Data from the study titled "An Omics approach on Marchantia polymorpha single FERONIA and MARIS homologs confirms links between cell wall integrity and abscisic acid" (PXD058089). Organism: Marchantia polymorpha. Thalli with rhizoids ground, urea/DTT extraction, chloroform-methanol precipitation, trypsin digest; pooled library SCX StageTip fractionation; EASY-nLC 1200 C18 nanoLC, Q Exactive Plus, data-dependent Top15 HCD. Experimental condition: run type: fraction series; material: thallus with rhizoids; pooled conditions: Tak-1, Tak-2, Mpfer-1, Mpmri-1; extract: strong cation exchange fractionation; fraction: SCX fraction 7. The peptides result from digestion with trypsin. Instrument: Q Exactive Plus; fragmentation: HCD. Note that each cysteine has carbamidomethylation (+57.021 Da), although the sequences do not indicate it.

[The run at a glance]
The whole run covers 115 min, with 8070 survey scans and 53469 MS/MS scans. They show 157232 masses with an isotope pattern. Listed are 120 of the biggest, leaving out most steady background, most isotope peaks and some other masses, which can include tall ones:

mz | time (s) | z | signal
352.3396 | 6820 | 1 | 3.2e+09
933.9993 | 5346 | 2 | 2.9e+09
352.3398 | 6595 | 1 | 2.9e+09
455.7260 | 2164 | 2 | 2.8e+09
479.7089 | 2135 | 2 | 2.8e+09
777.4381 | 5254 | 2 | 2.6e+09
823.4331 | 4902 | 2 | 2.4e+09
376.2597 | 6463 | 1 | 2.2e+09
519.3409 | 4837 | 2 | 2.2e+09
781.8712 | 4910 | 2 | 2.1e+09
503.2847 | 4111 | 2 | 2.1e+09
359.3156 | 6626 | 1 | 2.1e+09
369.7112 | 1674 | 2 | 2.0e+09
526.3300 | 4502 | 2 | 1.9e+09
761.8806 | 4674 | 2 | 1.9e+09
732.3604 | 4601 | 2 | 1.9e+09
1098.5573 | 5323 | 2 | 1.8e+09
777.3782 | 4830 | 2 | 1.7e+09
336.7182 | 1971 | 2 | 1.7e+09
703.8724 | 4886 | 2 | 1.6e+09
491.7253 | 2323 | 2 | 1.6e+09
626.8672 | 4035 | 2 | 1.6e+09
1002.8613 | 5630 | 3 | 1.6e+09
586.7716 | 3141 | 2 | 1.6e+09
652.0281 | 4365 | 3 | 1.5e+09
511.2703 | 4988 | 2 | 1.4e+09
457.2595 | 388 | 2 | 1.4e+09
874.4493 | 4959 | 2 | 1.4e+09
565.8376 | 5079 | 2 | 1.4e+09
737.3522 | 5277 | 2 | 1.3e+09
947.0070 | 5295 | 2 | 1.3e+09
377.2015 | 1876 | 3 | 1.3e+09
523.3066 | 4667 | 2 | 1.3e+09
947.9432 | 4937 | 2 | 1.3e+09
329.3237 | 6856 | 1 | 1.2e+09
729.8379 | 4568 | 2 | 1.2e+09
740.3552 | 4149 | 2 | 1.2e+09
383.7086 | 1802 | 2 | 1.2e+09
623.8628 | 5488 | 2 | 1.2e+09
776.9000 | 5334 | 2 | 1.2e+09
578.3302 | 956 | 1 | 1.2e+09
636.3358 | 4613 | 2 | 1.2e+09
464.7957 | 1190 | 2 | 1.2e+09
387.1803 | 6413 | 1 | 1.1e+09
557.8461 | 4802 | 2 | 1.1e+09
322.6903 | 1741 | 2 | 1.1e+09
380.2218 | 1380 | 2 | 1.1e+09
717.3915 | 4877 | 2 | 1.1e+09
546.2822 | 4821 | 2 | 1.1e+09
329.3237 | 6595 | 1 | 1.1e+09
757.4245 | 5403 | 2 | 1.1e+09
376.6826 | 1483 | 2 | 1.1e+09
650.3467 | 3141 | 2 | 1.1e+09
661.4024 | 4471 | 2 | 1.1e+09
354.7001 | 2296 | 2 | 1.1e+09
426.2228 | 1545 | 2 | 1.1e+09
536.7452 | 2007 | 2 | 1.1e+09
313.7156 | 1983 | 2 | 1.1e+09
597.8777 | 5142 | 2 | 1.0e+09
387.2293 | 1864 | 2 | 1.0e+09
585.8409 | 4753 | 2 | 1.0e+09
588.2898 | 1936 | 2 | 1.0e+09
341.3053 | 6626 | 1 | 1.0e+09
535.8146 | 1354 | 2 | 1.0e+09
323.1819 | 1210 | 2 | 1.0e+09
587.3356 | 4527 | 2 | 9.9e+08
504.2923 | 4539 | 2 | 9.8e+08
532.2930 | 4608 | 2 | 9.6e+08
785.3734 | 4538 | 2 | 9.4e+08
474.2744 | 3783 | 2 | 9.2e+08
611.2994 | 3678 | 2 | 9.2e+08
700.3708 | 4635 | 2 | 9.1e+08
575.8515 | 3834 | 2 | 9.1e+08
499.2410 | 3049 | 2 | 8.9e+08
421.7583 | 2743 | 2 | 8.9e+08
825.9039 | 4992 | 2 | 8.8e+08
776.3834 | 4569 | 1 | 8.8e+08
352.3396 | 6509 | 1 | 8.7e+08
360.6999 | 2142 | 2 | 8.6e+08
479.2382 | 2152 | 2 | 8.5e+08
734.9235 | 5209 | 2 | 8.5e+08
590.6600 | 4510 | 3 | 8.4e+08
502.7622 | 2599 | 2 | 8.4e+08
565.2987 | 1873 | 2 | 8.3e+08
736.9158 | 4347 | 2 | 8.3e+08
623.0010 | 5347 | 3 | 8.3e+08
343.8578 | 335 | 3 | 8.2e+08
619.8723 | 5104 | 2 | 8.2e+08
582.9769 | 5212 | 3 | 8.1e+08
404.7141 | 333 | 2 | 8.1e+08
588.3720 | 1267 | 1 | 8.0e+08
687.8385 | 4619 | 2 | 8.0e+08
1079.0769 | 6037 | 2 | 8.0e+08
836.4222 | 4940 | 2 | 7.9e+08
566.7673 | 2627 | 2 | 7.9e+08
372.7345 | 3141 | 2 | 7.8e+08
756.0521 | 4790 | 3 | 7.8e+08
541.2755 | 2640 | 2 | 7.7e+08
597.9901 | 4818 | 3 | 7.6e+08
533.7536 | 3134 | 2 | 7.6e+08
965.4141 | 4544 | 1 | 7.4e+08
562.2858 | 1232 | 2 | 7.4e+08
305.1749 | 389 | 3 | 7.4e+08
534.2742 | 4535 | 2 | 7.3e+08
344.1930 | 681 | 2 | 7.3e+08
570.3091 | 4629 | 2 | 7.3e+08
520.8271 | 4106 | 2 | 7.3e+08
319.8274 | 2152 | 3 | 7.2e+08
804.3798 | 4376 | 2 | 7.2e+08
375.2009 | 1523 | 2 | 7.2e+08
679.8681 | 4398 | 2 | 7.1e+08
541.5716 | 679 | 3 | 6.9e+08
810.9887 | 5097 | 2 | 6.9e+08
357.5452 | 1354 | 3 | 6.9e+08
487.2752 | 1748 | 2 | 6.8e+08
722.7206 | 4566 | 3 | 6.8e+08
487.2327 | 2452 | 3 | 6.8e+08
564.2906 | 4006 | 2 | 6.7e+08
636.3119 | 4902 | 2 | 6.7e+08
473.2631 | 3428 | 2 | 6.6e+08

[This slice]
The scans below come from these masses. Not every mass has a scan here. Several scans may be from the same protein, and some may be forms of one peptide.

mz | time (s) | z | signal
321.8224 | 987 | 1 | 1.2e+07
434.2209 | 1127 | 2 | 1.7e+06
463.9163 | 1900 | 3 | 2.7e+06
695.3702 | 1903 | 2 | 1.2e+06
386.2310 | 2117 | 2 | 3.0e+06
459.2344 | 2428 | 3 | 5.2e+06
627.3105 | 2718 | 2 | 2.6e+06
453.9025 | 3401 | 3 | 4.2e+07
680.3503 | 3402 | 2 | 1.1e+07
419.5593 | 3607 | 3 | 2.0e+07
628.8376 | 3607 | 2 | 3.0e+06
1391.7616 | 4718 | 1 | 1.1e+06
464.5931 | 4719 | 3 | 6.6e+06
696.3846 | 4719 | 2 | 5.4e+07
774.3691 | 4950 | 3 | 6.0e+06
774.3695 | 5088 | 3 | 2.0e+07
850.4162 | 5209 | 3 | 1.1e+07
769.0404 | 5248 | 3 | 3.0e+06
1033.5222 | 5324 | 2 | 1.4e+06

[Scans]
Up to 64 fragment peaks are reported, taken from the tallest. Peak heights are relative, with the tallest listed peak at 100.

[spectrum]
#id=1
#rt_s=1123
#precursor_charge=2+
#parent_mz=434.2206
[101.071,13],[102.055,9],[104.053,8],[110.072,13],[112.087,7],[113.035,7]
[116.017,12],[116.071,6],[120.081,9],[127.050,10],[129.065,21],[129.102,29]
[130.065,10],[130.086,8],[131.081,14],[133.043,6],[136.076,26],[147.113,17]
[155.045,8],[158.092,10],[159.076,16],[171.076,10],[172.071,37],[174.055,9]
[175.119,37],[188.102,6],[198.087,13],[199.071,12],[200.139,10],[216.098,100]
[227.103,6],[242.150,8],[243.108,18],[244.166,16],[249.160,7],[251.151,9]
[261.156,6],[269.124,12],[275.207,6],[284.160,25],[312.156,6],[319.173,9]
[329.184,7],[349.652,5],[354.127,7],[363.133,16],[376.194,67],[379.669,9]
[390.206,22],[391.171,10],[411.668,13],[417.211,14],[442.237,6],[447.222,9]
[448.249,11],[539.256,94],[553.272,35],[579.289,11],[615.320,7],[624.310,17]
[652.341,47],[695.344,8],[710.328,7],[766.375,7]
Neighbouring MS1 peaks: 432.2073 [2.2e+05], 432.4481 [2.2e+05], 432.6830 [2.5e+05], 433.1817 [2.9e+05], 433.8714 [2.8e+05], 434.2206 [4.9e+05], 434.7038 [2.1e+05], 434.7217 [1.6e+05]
Suggested sequence: TNIYGGSR (firm, 99%)
From: starch synthase (AXG93_1593s1660, A0A176WM40)
Interpreted peaks: y1 at 175.119, y3 at 319.173, y4 at 376.194, y5 at 539.256, y6 at 652.341, b2 at 216.098, b3 at 329.184, y1-NH3 at 158.092, b2-H2O at 198.087, b2-NH3 at 199.071, b3-NH3 at 312.156, a2 at 188.102, immonium R-NH3 at 112.087, immonium Y at 136.076

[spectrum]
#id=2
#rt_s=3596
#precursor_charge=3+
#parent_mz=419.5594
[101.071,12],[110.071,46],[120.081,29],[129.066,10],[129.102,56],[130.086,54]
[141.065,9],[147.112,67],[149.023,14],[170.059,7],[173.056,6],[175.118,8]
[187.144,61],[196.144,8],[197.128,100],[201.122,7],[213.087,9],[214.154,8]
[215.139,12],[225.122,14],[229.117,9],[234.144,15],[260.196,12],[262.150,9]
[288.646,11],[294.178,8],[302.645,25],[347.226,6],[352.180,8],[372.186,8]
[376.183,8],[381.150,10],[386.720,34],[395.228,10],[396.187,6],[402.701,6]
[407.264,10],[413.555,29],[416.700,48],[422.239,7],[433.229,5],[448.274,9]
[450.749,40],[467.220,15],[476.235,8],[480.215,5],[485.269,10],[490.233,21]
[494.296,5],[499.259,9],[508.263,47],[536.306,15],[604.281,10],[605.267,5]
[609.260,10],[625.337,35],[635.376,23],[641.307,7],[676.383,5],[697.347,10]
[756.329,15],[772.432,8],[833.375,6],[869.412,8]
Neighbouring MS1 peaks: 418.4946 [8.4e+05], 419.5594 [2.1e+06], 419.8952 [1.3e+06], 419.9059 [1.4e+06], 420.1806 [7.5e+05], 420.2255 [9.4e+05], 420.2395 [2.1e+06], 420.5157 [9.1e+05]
Suggested sequence: QLDGAHVEFLK (firm, 99%)
From: Phospho-2-dehydro-3-deoxyheptonate aldolase (AXG93_4346s1040, A0A176WRX1)
Interpreted peaks: y1 at 147.112, y2 at 260.196, y3 at 407.264, y4 at 536.306, y5 at 635.376, y6 at 772.432, y6++ at 386.720, y7++ at 422.239, y8++ at 450.749, y9++ at 508.263, y1-H2O at 129.102, y1-NH3 at 130.086, y9-H2O++ at 499.259, b2-NH3 at 225.122, b4-H2O at 396.187, b5-H2O at 467.220, b6-H2O at 604.281, b6-NH3 at 605.267, b6-H2O++ at 302.645, b7-H2O++ at 352.180, b8-NH3 at 833.375, b8-H2O++ at 416.700, b9-H2O++ at 490.233, a1 at 101.071, a2 at 214.154, precursor-H2O+++ at 413.555, GA internal at 129.066, DG internal at 173.056, LD-CO internal at 201.122, LD internal at 229.117, VEF internal at 376.183, DGAH internal at 381.150, immonium H at 110.071, immonium F at 120.081

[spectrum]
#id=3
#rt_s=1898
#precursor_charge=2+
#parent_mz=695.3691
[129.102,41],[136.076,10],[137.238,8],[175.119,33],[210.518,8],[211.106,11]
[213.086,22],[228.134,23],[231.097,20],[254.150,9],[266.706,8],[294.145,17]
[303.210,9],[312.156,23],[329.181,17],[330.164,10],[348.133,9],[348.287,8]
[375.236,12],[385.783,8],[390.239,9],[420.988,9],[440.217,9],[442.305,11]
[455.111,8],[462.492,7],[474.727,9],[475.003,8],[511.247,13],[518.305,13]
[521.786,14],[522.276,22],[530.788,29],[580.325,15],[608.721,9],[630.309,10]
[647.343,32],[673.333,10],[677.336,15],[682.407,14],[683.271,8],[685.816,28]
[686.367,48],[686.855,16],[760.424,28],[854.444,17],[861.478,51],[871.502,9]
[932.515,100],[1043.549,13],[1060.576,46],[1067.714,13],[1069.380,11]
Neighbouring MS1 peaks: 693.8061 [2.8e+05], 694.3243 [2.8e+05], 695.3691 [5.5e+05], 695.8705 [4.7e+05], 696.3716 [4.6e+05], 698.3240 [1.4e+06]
Suggested sequence: ETVQATIEQSKR (firm, 99%)
From: starch synthase (AXG93_1593s1660, A0A176WM40)
Interpreted peaks: y1 at 175.119, y2 at 303.210, y3 at 390.239, y4 at 518.305, y5 at 647.343, y6 at 760.424, y7 at 861.478, y8 at 932.515, y9 at 1060.576, y9++ at 530.788, y10++ at 580.325, b2 at 231.097, b3 at 330.164, b6 at 630.309, y9-NH3 at 1043.549, y9-H2O++ at 521.786, y9-NH3++ at 522.276, b2-H2O at 213.086, b3-H2O at 312.156, b4-H2O at 440.217, b5-H2O at 511.247, precursor-H2O++ at 686.367, precursor-NH3++ at 686.855, VQ internal at 228.134, TVQ internal at 329.181

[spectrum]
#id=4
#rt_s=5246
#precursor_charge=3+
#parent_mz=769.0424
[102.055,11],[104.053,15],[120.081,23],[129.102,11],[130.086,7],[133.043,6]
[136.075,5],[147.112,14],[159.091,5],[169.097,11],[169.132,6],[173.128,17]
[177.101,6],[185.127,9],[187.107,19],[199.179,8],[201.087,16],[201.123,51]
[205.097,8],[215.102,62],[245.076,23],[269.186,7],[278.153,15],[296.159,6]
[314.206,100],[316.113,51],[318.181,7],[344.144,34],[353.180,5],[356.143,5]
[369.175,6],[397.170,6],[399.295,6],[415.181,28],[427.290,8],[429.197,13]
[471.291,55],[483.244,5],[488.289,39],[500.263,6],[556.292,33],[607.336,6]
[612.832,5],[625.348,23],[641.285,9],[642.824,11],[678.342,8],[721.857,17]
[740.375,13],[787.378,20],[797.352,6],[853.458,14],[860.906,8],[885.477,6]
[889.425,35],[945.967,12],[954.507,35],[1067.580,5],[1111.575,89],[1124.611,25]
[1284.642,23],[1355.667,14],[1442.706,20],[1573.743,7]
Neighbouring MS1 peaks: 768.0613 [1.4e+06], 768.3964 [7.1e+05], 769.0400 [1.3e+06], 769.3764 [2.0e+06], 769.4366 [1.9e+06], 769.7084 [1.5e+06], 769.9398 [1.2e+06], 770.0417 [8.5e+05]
Suggested sequence: VDEALGFMSACGLTLDHPIMK (firm, 99%)
From: Phospho-2-dehydro-3-deoxyheptonate aldolase (AXG93_4346s1040, A0A176WRX1)
Interpreted peaks: y1 at 147.112, y2 at 278.153, y4 at 488.289, y5 at 625.348, y6 at 740.375, y7 at 853.458, y8 at 954.507, y9 at 1067.580, y10 at 1124.611, y11 at 1284.642, y11++ at 642.824, y12 at 1355.667, y12++ at 678.342, y13 at 1442.706, y13++ at 721.857, y14 at 1573.743, y14++ at 787.378, y15++ at 860.906, y16++ at 889.425, y17++ at 945.967, b2 at 215.102, b3 at 344.144, b4 at 415.181, y1-H2O at 129.102, y1-NH3 at 130.086, b4-H2O at 397.170, a2 at 187.107, GF-CO internal at 177.101, AL internal at 185.127, EA internal at 201.087, GF internal at 205.097, DE internal at 245.076, DEA internal at 316.113, LGF internal at 318.181, DEAL internal at 429.197, immonium E at 102.055, immonium M at 104.053, immonium F at 120.081, immonium C(cam) at 133.043

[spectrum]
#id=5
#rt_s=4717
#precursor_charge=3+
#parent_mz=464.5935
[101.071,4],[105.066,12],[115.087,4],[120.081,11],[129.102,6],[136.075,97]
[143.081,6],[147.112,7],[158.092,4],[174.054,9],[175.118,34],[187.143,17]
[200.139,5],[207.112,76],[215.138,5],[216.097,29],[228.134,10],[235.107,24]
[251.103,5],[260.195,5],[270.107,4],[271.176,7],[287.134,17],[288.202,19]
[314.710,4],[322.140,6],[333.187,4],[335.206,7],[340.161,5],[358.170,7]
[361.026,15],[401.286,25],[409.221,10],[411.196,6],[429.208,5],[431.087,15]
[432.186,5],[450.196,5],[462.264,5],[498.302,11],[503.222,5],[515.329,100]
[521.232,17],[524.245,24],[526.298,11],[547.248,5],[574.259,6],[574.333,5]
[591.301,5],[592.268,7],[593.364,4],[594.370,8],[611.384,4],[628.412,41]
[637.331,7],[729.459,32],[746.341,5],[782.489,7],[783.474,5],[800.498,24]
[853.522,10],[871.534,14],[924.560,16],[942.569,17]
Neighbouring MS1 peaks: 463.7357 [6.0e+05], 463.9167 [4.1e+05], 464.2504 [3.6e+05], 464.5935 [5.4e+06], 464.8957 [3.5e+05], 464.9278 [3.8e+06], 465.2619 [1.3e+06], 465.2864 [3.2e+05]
Suggested sequence: AYSQAAATLNLLR (firm, 99%)
From: Phospho-2-dehydro-3-deoxyheptonate aldolase (AXG93_4346s1040, A0A176WRX1)
Interpreted peaks: y1 at 175.118, y2 at 288.202, y3 at 401.286, y4 at 515.329, y5 at 628.412, y5++ at 314.710, y6 at 729.459, y7 at 800.498, y8 at 871.534, y9 at 942.569, b2 at 235.107, b3 at 322.140, b4 at 450.196, b5 at 521.232, b6 at 592.268, y1-NH3 at 158.092, y2-NH3 at 271.176, y4-NH3 at 498.302, y5-NH3 at 611.384, y7-H2O at 782.489, y7-NH3 at 783.474, y8-H2O at 853.522, y9-H2O at 924.560, b4-H2O at 432.186, b5-H2O at 503.222, b6-H2O at 574.259, b8-H2O at 746.341, a2 at 207.112, AA-CO internal at 115.087, AA internal at 143.081, TL-CO internal at 187.143, LN-CO internal at 200.139, TL internal at 215.138, SQ internal at 216.097, LN internal at 228.134, YS internal at 251.103, SQA internal at 287.134, SQAA internal at 358.170, immonium Q at 101.071, immonium Y at 136.075

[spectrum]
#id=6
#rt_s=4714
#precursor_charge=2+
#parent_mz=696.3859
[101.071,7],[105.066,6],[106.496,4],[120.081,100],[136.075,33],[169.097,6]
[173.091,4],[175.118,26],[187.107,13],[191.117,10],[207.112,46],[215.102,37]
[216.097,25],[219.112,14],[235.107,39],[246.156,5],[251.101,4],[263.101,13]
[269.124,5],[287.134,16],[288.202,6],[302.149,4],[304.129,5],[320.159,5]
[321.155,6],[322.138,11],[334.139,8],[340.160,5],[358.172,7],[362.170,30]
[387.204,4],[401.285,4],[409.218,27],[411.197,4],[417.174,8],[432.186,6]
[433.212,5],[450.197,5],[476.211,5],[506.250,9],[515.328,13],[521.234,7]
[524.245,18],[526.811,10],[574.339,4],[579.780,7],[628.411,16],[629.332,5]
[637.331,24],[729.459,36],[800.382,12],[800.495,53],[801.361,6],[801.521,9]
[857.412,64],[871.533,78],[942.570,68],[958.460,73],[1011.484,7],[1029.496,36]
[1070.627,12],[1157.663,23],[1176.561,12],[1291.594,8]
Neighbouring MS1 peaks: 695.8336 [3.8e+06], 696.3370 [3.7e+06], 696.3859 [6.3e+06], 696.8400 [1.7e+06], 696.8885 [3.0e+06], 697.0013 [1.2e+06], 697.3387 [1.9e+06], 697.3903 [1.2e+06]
Same neutral mass as scan 5, at another charge and at about the same time. Recurring here: that scan's y2, y3, y4, y5, y6, y7, y8 and y9.
Suggested sequence: AYSQAAATLNLLR (firm, 99%)
From: Phospho-2-dehydro-3-deoxyheptonate aldolase (AXG93_4346s1040, A0A176WRX1)
Interpreted peaks: y1 at 175.118, y2 at 288.202, y3 at 401.285, y4 at 515.328, y5 at 628.411, y6 at 729.459, y7 at 800.495, y8 at 871.533, y9 at 942.570, y10 at 1070.627, y11 at 1157.663, b2 at 235.107, b3 at 322.138, b4 at 450.197, b5 at 521.234, y10-H2O++ at 526.811, b3-H2O at 304.129, b4-H2O at 432.186, a2 at 207.112, AT internal at 173.091, SQ internal at 216.097, YS internal at 251.101, SQA-H2O internal at 269.124, SQA internal at 287.134, SQAA internal at 358.172, immonium Q at 101.071, immonium Y at 136.075
Likely also present: VDFATGYIDYAR (2+, m/z 695.84): b2 at 215.102, y2 at 246.156, b3 at 362.170, y3 at 409.218, y4 at 524.245, y5 at 637.331, y7 at 857.412, y8 at 958.460, y9 at 1029.496, y10 at 1176.561, y11 at 1291.594

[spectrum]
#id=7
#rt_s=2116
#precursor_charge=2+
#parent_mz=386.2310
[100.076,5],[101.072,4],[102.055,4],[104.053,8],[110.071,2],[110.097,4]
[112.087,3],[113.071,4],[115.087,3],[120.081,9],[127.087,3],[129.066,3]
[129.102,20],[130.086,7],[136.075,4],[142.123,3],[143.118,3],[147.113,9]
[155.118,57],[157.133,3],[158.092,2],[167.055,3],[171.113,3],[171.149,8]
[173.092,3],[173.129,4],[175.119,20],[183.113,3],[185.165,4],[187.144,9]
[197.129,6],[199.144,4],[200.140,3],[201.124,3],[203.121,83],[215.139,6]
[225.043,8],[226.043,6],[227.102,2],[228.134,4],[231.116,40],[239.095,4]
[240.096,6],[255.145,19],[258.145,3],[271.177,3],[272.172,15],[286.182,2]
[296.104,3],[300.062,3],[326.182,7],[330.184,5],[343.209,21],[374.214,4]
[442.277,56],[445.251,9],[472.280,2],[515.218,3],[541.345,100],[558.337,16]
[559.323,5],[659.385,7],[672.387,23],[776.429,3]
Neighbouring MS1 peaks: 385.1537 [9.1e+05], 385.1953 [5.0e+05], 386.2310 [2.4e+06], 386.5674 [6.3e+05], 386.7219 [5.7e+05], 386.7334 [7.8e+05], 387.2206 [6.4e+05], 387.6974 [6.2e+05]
Suggested sequence: VMVVAPR (firm, 99%)
From: starch synthase (AXG93_1593s1660, A0A176WM40)
Interpreted peaks: y1 at 175.119, y2 at 272.172, y3 at 343.209, y4 at 442.277, y5 at 541.345, y5++ at 271.177, y6 at 672.387, b2 at 231.116, b3 at 330.184, y1-NH3 at 158.092, y2-NH3 at 255.145, y3-NH3 at 326.182, a2 at 203.121, VA-CO internal at 143.118, VA internal at 171.113, VV-CO internal at 171.149, VV internal at 199.144, immonium M at 104.053, immonium R-NH3 at 112.087

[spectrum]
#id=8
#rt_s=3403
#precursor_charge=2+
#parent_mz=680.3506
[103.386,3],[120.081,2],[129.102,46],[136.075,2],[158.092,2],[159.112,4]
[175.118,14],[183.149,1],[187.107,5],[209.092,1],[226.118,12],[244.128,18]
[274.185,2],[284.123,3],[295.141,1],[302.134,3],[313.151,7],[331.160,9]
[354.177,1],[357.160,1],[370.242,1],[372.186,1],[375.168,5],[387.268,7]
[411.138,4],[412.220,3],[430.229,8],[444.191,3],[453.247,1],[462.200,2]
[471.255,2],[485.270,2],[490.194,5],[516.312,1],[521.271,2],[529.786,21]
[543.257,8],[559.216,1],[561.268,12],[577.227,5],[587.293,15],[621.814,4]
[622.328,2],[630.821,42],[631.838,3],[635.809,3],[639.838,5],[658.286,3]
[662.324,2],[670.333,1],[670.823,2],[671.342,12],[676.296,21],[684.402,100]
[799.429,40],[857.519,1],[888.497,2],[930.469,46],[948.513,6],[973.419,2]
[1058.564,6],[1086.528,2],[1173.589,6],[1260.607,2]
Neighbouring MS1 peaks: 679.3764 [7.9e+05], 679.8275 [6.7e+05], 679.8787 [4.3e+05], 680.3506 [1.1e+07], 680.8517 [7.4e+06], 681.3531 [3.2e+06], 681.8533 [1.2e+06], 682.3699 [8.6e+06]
Suggested sequence: VSDKMDPAELVR (firm, 99%)
From: Phospho-2-dehydro-3-deoxyheptonate aldolase (AXG93_4346s1040, A0A176WRX1)
Interpreted peaks: y1 at 175.118, y2 at 274.185, y3 at 387.268, y4 at 516.312, y6 at 684.402, y7 at 799.429, y8 at 930.469, y9 at 1058.564, y9++ at 529.786, y10 at 1173.589, y10++ at 587.293, b2 at 187.107, b3 at 302.134, b4 at 430.229, b5 at 561.268, b6 at 676.296, b9 at 973.419, y1-NH3 at 158.092, y3-NH3 at 370.242, y9-NH3++ at 521.271, y11-H2O++ at 621.814, b3-H2O at 284.123, b4-H2O at 412.220, b5-H2O at 543.257, b6-H2O at 658.286, a2 at 159.112, precursor-H2O++ at 671.342, DK internal at 244.128, SDK-H2O internal at 313.151, SDK internal at 331.160, DKM internal at 375.168, SDKM internal at 462.200, DKMD internal at 490.194

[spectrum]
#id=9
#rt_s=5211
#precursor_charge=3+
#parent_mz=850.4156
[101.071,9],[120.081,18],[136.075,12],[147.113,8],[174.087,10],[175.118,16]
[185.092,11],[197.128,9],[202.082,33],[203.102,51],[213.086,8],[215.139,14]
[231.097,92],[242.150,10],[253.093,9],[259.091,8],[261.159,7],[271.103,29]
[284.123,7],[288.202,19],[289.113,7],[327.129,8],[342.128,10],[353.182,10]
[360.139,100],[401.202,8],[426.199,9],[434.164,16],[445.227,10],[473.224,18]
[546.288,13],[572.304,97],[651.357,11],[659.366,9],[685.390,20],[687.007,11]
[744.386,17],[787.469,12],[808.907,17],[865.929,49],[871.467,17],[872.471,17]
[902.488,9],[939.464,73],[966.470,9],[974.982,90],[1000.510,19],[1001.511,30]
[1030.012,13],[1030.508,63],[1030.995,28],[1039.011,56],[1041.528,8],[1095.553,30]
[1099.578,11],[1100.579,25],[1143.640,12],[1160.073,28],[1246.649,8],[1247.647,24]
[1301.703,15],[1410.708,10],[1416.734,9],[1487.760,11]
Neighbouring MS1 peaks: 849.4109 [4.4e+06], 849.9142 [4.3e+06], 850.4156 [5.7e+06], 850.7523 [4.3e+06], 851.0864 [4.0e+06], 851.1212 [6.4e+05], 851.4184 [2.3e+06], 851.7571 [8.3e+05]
Suggested sequence: TEEIQAFNEADSAIQDKIEEIR (firm, 99%)
From: starch synthase (AXG93_1593s1660, A0A176WM40)
Interpreted peaks: y1 at 175.118, y2 at 288.202, y4 at 546.288, y5 at 659.366, y6 at 787.469, y7 at 902.488, y9 at 1143.640, y11 at 1301.703, y11++ at 651.357, y12 at 1416.734, y13 at 1487.760, y13++ at 744.386, y14++ at 808.907, y15++ at 865.929, y16++ at 939.464, y17++ at 974.982, y18++ at 1039.011, y19++ at 1095.553, y20++ at 1160.073, b2 at 231.097, b3 at 360.139, b4 at 473.224, y17-NH3++ at 966.470, y18-H2O++ at 1030.012, b2-H2O at 213.086, b3-H2O at 342.128, a2 at 203.102, a4 at 445.227, IQ internal at 242.150, EE internal at 259.091, immonium Q at 101.071, immonium F at 120.081

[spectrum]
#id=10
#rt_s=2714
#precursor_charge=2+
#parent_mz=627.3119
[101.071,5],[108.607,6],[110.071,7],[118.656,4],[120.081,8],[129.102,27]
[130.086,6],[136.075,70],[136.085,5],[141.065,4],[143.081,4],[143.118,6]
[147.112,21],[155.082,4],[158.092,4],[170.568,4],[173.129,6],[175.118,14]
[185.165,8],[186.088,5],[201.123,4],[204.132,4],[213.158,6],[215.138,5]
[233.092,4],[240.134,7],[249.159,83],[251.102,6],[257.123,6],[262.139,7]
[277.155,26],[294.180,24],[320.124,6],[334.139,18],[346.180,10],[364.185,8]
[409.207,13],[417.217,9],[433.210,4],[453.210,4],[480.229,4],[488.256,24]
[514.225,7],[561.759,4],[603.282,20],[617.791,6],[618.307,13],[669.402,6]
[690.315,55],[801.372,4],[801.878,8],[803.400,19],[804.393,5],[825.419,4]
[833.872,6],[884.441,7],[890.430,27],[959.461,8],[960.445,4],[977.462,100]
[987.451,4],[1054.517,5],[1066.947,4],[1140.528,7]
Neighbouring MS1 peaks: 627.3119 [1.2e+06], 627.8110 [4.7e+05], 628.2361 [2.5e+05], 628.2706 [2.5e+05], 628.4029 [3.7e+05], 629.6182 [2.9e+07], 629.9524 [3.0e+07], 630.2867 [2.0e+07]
Suggested sequence: LYSSLSDAAGNR (firm, 99%)
From: starch synthase (AXG93_1593s1660, A0A176WM40)
Interpreted peaks: y1 at 175.118, y3 at 346.180, y4 at 417.217, y5 at 488.256, y6 at 603.282, y7 at 690.315, y8 at 803.400, y9 at 890.430, y10 at 977.462, y11 at 1140.528, b2 at 277.155, b3 at 364.185, y1-NH3 at 158.092, y10-NH3 at 960.445, y10-H2O++ at 480.229, y11-H2O++ at 561.759, b4-H2O at 433.210, a2 at 249.159, precursor-H2O++ at 618.307, AA internal at 143.081, SL-CO internal at 173.129, SL internal at 201.123, YS-H2O internal at 233.092, YS internal at 251.102, immonium Y at 136.075

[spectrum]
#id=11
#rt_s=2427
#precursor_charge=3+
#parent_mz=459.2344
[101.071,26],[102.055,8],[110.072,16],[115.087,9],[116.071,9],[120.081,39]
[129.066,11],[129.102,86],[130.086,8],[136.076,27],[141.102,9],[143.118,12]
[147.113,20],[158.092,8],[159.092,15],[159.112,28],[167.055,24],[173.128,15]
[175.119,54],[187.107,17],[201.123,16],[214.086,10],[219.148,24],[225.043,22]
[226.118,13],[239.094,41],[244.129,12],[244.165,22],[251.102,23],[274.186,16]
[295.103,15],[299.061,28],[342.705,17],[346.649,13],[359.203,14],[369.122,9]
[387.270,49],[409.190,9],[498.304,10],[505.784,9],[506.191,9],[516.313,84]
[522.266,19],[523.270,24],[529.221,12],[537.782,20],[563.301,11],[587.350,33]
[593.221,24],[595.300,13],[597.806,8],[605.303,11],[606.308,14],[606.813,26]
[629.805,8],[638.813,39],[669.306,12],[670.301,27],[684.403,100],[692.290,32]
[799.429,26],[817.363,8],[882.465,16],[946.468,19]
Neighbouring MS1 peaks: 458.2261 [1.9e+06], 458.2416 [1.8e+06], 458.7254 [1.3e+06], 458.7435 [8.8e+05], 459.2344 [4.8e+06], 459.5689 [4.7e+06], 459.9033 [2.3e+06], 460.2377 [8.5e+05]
Relative to scan 8, this peptide measures about 15.99 Da heavier. Recurring here: that scan's b2, y1, y2, y3, y4, y6 and y7. Shifted by that mass, divided by the ion's charge: that scan's b6 to 692.290, y8 to 946.468, y9++ to 537.782, y10++ to 595.300.
Suggested sequence: VSDKM(+15.99)DPAELVR (firm, 99%)
From: Phospho-2-dehydro-3-deoxyheptonate aldolase (AXG93_4346s1040, A0A176WRX1)
Interpreted peaks: y1 at 175.119, y2 at 274.186, y3 at 387.270, y4 at 516.313, y5 at 587.350, y6 at 684.403, y6++ at 342.705, y7 at 799.429, y8 at 946.468, y9++ at 537.782, y10++ at 595.300, y11++ at 638.813, b2 at 187.107, b6 at 692.290, b6++ at 346.649, y1-NH3 at 158.092, y4-H2O at 498.304, y8-CH4SO at 882.465, y9-CH4SO++ at 505.784, y10-CH4SO++ at 563.301, y11-CH4SO++ at 606.813, y11-H2O++ at 629.805, a2 at 159.112, DK internal at 244.129, DKM(+15.99)D internal at 506.191, immonium E at 102.055

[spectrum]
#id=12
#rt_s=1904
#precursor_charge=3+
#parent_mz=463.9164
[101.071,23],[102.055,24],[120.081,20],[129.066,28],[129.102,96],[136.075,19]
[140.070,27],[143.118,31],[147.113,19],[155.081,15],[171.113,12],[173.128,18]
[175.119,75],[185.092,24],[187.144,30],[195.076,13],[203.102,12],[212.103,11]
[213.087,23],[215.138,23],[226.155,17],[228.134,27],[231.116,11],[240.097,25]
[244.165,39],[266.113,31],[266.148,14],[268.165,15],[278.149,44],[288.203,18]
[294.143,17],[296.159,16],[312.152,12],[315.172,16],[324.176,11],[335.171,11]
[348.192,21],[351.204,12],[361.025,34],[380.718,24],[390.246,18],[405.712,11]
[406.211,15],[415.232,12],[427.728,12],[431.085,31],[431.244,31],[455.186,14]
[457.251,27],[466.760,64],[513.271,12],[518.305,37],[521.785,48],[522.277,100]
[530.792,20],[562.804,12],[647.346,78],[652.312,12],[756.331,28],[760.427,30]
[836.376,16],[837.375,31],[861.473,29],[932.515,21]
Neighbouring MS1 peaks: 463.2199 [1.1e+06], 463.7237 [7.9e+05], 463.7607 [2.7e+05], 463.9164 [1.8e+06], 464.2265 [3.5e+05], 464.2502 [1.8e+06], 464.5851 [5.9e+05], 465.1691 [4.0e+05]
The same neutral mass as scan 3, at another charge and at about the same time. Shared peaks include scan 3's y1, y3, y4, y5, y6, y7, y8 and y9++.
Suggested sequence: ETVQATIEQSKR (firm, 99%)
From: starch synthase (AXG93_1593s1660, A0A176WM40)
Interpreted peaks: y1 at 175.119, y3 at 390.246, y4 at 518.305, y5 at 647.346, y5++ at 324.176, y6 at 760.427, y6++ at 380.718, y7 at 861.473, y7++ at 431.244, y8 at 932.515, y8++ at 466.760, y9++ at 530.792, y5-H2O++ at 315.172, y9-H2O++ at 521.785, y9-NH3++ at 522.277, b2-H2O at 213.087, b3-H2O at 312.152, a1 at 102.055, a2 at 203.102, TI-CO internal at 187.144, TI internal at 215.138, VQ internal at 228.134, immonium Q at 101.071

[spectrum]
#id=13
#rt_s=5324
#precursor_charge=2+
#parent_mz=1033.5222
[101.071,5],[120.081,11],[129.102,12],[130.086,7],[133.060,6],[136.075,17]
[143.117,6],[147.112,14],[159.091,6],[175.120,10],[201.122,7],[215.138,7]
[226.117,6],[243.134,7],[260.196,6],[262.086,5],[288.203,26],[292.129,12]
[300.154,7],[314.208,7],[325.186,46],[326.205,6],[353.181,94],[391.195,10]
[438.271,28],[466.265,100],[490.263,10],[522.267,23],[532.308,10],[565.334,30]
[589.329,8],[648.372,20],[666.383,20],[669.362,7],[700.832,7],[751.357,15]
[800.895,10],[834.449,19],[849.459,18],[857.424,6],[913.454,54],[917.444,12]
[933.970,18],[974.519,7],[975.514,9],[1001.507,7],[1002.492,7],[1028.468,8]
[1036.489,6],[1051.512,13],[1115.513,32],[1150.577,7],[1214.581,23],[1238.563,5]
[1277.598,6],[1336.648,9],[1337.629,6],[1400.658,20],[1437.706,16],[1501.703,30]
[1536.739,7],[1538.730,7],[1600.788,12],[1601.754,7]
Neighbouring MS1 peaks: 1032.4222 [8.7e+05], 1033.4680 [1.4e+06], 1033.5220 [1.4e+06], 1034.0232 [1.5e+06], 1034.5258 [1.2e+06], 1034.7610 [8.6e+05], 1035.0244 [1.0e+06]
Suggested sequence: (-17.03)-QAGIIVTWVSDPM(+15.99)HGNTIK (firm, 99%)
From: Phospho-2-dehydro-3-deoxyheptonate aldolase (AXG93_4346s1040, A0A176WRX1)
Interpreted peaks: y1 at 147.112, y2 at 260.196, y5 at 532.308, y6 at 669.362, y8 at 913.454, y10 at 1115.513, y11 at 1214.581, y12 at 1400.658, y12++ at 700.832, y13 at 1501.703, y13++ at 751.357, y14 at 1600.788, y14++ at 800.895, b4 at 353.181, b5 at 466.265, b6 at 565.334, b7 at 666.383, y1-H2O at 129.102, y1-NH3 at 130.086, y8-CH4SO at 849.459, y10-CH4SO at 1051.512, y11-CH4SO at 1150.577, y13-CH4SO at 1437.706, y17-NH3++ at 933.970, b7-H2O at 648.372, b8-H2O at 834.449, a4 at 325.186, a5 at 438.271, VT internal at 201.122, TI internal at 215.138, IVT internal at 314.208, immonium Q at 101.071, immonium W at 159.091

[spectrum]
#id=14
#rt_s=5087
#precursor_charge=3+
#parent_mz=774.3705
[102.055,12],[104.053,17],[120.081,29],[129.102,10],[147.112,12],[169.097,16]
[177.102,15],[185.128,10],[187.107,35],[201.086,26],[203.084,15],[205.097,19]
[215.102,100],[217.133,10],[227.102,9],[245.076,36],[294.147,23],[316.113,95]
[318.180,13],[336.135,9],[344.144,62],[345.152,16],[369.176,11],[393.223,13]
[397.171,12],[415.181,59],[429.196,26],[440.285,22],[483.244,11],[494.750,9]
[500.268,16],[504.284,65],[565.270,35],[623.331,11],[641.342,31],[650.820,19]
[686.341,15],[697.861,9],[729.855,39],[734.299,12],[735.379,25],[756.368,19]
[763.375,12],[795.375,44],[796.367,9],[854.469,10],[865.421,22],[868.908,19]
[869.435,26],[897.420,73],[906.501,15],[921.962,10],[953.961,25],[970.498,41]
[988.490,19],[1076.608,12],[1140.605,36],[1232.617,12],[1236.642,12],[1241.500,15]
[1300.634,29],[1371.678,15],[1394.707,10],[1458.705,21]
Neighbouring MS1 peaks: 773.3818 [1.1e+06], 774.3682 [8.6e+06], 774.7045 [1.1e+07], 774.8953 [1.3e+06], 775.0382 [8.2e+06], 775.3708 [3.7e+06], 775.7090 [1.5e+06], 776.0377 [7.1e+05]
Relative to scan 4, the neutral mass is about 15.98 Da heavier. The peaks in common include that scan's b2, b3, b4 and y1. Shifted by that mass: scan 4's y4 to 504.284, y5 to 641.342, y6 to 756.368, y8 to 970.498, y10 to 1140.605.
Suggested sequence: VDEALGFMSACGLTLDHPIM(+15.99)K (firm, 99%)
From: Phospho-2-dehydro-3-deoxyheptonate aldolase (AXG93_4346s1040, A0A176WRX1)
Interpreted peaks: y1 at 147.112, y2 at 294.147, y4 at 504.284, y5 at 641.342, y6 at 756.368, y8 at 970.498, y10 at 1140.605, y11 at 1300.634, y11++ at 650.820, y12 at 1371.678, y12++ at 686.341, y13 at 1458.705, y13++ at 729.855, y14++ at 795.375, y15++ at 868.908, y16++ at 897.420, y17++ at 953.961, b2 at 215.102, b3 at 344.144, b4 at 415.181, y1-H2O at 129.102, y4-CH4SO at 440.285, y8-CH4SO at 906.501, y10-CH4SO at 1076.608, y11-CH4SO at 1236.642, y13-CH4SO at 1394.707, y13-CH4SO++ at 697.861, y14-CH4SO++ at 763.375, y16-CH4SO++ at 865.421, y17-CH4SO++ at 921.962, b4-H2O at 397.171, a2 at 187.107, GF-CO internal at 177.102, AL internal at 185.128, EA internal at 201.086, GF internal at 205.097, DE internal at 245.076, DEA internal at 316.113, LGF internal at 318.180, GFM internal at 336.135, DEAL internal at 429.196, immonium E at 102.055, immonium M at 104.053, immonium F at 120.081

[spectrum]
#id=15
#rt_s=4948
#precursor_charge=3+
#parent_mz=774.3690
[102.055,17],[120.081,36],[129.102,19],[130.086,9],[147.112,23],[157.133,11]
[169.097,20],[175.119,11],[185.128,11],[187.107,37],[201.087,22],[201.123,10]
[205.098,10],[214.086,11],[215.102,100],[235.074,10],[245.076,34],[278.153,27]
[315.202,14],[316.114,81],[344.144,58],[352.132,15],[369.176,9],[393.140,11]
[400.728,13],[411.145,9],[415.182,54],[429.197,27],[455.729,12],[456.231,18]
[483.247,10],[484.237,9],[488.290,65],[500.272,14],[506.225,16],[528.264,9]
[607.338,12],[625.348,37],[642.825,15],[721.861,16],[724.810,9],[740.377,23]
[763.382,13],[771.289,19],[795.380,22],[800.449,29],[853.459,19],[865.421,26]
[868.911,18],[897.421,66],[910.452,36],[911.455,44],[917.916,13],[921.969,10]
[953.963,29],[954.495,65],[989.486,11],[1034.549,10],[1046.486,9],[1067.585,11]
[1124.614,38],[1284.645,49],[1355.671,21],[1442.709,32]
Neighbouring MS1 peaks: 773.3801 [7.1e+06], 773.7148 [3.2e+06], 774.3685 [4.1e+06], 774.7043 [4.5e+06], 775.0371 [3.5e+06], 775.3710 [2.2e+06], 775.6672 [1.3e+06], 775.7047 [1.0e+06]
Same precursor as scan 14, but 2 min earlier. A modification may sit on another residue here, which would move the fragments between the two sites. Recurring here: scan 14's b2, b3, b4, y1, y14++, y15++, y16++ and y17++.
Suggested sequence: VDEALGFM(+15.99)SACGLTLDHPIMK (firm, 99%)
From: Phospho-2-dehydro-3-deoxyheptonate aldolase (AXG93_4346s1040, A0A176WRX1)
Interpreted peaks: y1 at 147.112, y2 at 278.153, y4 at 488.290, y5 at 625.348, y6 at 740.377, y7 at 853.459, y9 at 1067.585, y10 at 1124.614, y11 at 1284.645, y11++ at 642.825, y12 at 1355.671, y13 at 1442.709, y13++ at 721.861, y14++ at 795.380, y15++ at 868.911, y16++ at 897.421, y17++ at 953.963, y18++ at 989.486, b2 at 215.102, b3 at 344.144, b4 at 415.182, b5 at 528.264, y1-H2O at 129.102, y1-NH3 at 130.086, y14-CH4SO++ at 763.382, y16-CH4SO++ at 865.421, y17-CH4SO++ at 921.969, a2 at 187.107, a5 at 500.272, AL-CO internal at 157.133, AL internal at 185.128, EA internal at 201.087, GF internal at 205.098, M(+15.99)S internal at 235.074, DE internal at 245.076, DEA internal at 316.114, GFM(+15.99) internal at 352.132, DEAL internal at 429.197, immonium E at 102.055, immonium F at 120.081

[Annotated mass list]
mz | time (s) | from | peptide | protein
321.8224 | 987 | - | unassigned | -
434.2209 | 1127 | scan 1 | TNIYGGSR | starch synthase (A0A176WM40)
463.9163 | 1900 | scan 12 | ETVQATIEQSKR | starch synthase (A0A176WM40)
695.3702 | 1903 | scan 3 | ETVQATIEQSKR | starch synthase (A0A176WM40)
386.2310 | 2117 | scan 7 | VMVVAPR | starch synthase (A0A176WM40)
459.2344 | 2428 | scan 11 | VSDKM(+15.99)DPAELVR | Phospho-2-dehydro-3-deoxyheptonate aldolase (A0A176WRX1)
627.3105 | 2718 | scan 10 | LYSSLSDAAGNR | starch synthase (A0A176WM40)
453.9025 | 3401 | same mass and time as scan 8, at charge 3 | VSDKMDPAELVR | Phospho-2-dehydro-3-deoxyheptonate aldolase (A0A176WRX1)
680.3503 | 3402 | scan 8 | VSDKMDPAELVR | Phospho-2-dehydro-3-deoxyheptonate aldolase (A0A176WRX1)
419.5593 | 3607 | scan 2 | QLDGAHVEFLK | Phospho-2-dehydro-3-deoxyheptonate aldolase (A0A176WRX1)
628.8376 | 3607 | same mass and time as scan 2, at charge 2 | QLDGAHVEFLK | Phospho-2-dehydro-3-deoxyheptonate aldolase (A0A176WRX1)
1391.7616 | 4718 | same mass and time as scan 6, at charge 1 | AYSQAAATLNLLR | Phospho-2-dehydro-3-deoxyheptonate aldolase (A0A176WRX1)
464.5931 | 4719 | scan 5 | AYSQAAATLNLLR | Phospho-2-dehydro-3-deoxyheptonate aldolase (A0A176WRX1)
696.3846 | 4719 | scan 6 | AYSQAAATLNLLR | Phospho-2-dehydro-3-deoxyheptonate aldolase (A0A176WRX1)
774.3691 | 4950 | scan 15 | VDEALGFM(+15.99)SACGLTLDHPIMK | Phospho-2-dehydro-3-deoxyheptonate aldolase (A0A176WRX1)
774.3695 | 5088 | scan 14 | VDEALGFMSACGLTLDHPIM(+15.99)K | Phospho-2-dehydro-3-deoxyheptonate aldolase (A0A176WRX1)
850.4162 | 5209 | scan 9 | TEEIQAFNEADSAIQDKIEEIR | starch synthase (A0A176WM40)
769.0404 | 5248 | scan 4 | VDEALGFMSACGLTLDHPIMK | Phospho-2-dehydro-3-deoxyheptonate aldolase (A0A176WRX1)
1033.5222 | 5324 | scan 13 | (-17.03)-QAGIIVTWVSDPM(+15.99)HGNTIK | Phospho-2-dehydro-3-deoxyheptonate aldolase (A0A176WRX1)

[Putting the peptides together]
- Scans 1, 3, 7, 9, 10 and 12: 5 peptides of starch synthase (AXG93_1593s1660, A0A176WM40). These scans cover residues 232-243, 261-294, 475-481 and 531-538 of its 929 residues.
- Scans 2, 4, 5, 6, 8, 11, 13, 14 and 15: 5 peptides of Phospho-2-dehydro-3-deoxyheptonate aldolase (AXG93_4346s1040, A0A176WRX1). These scans cover residues 234-246, 282-302, 347-357, 367-378 and 416-434 of its 538 residues.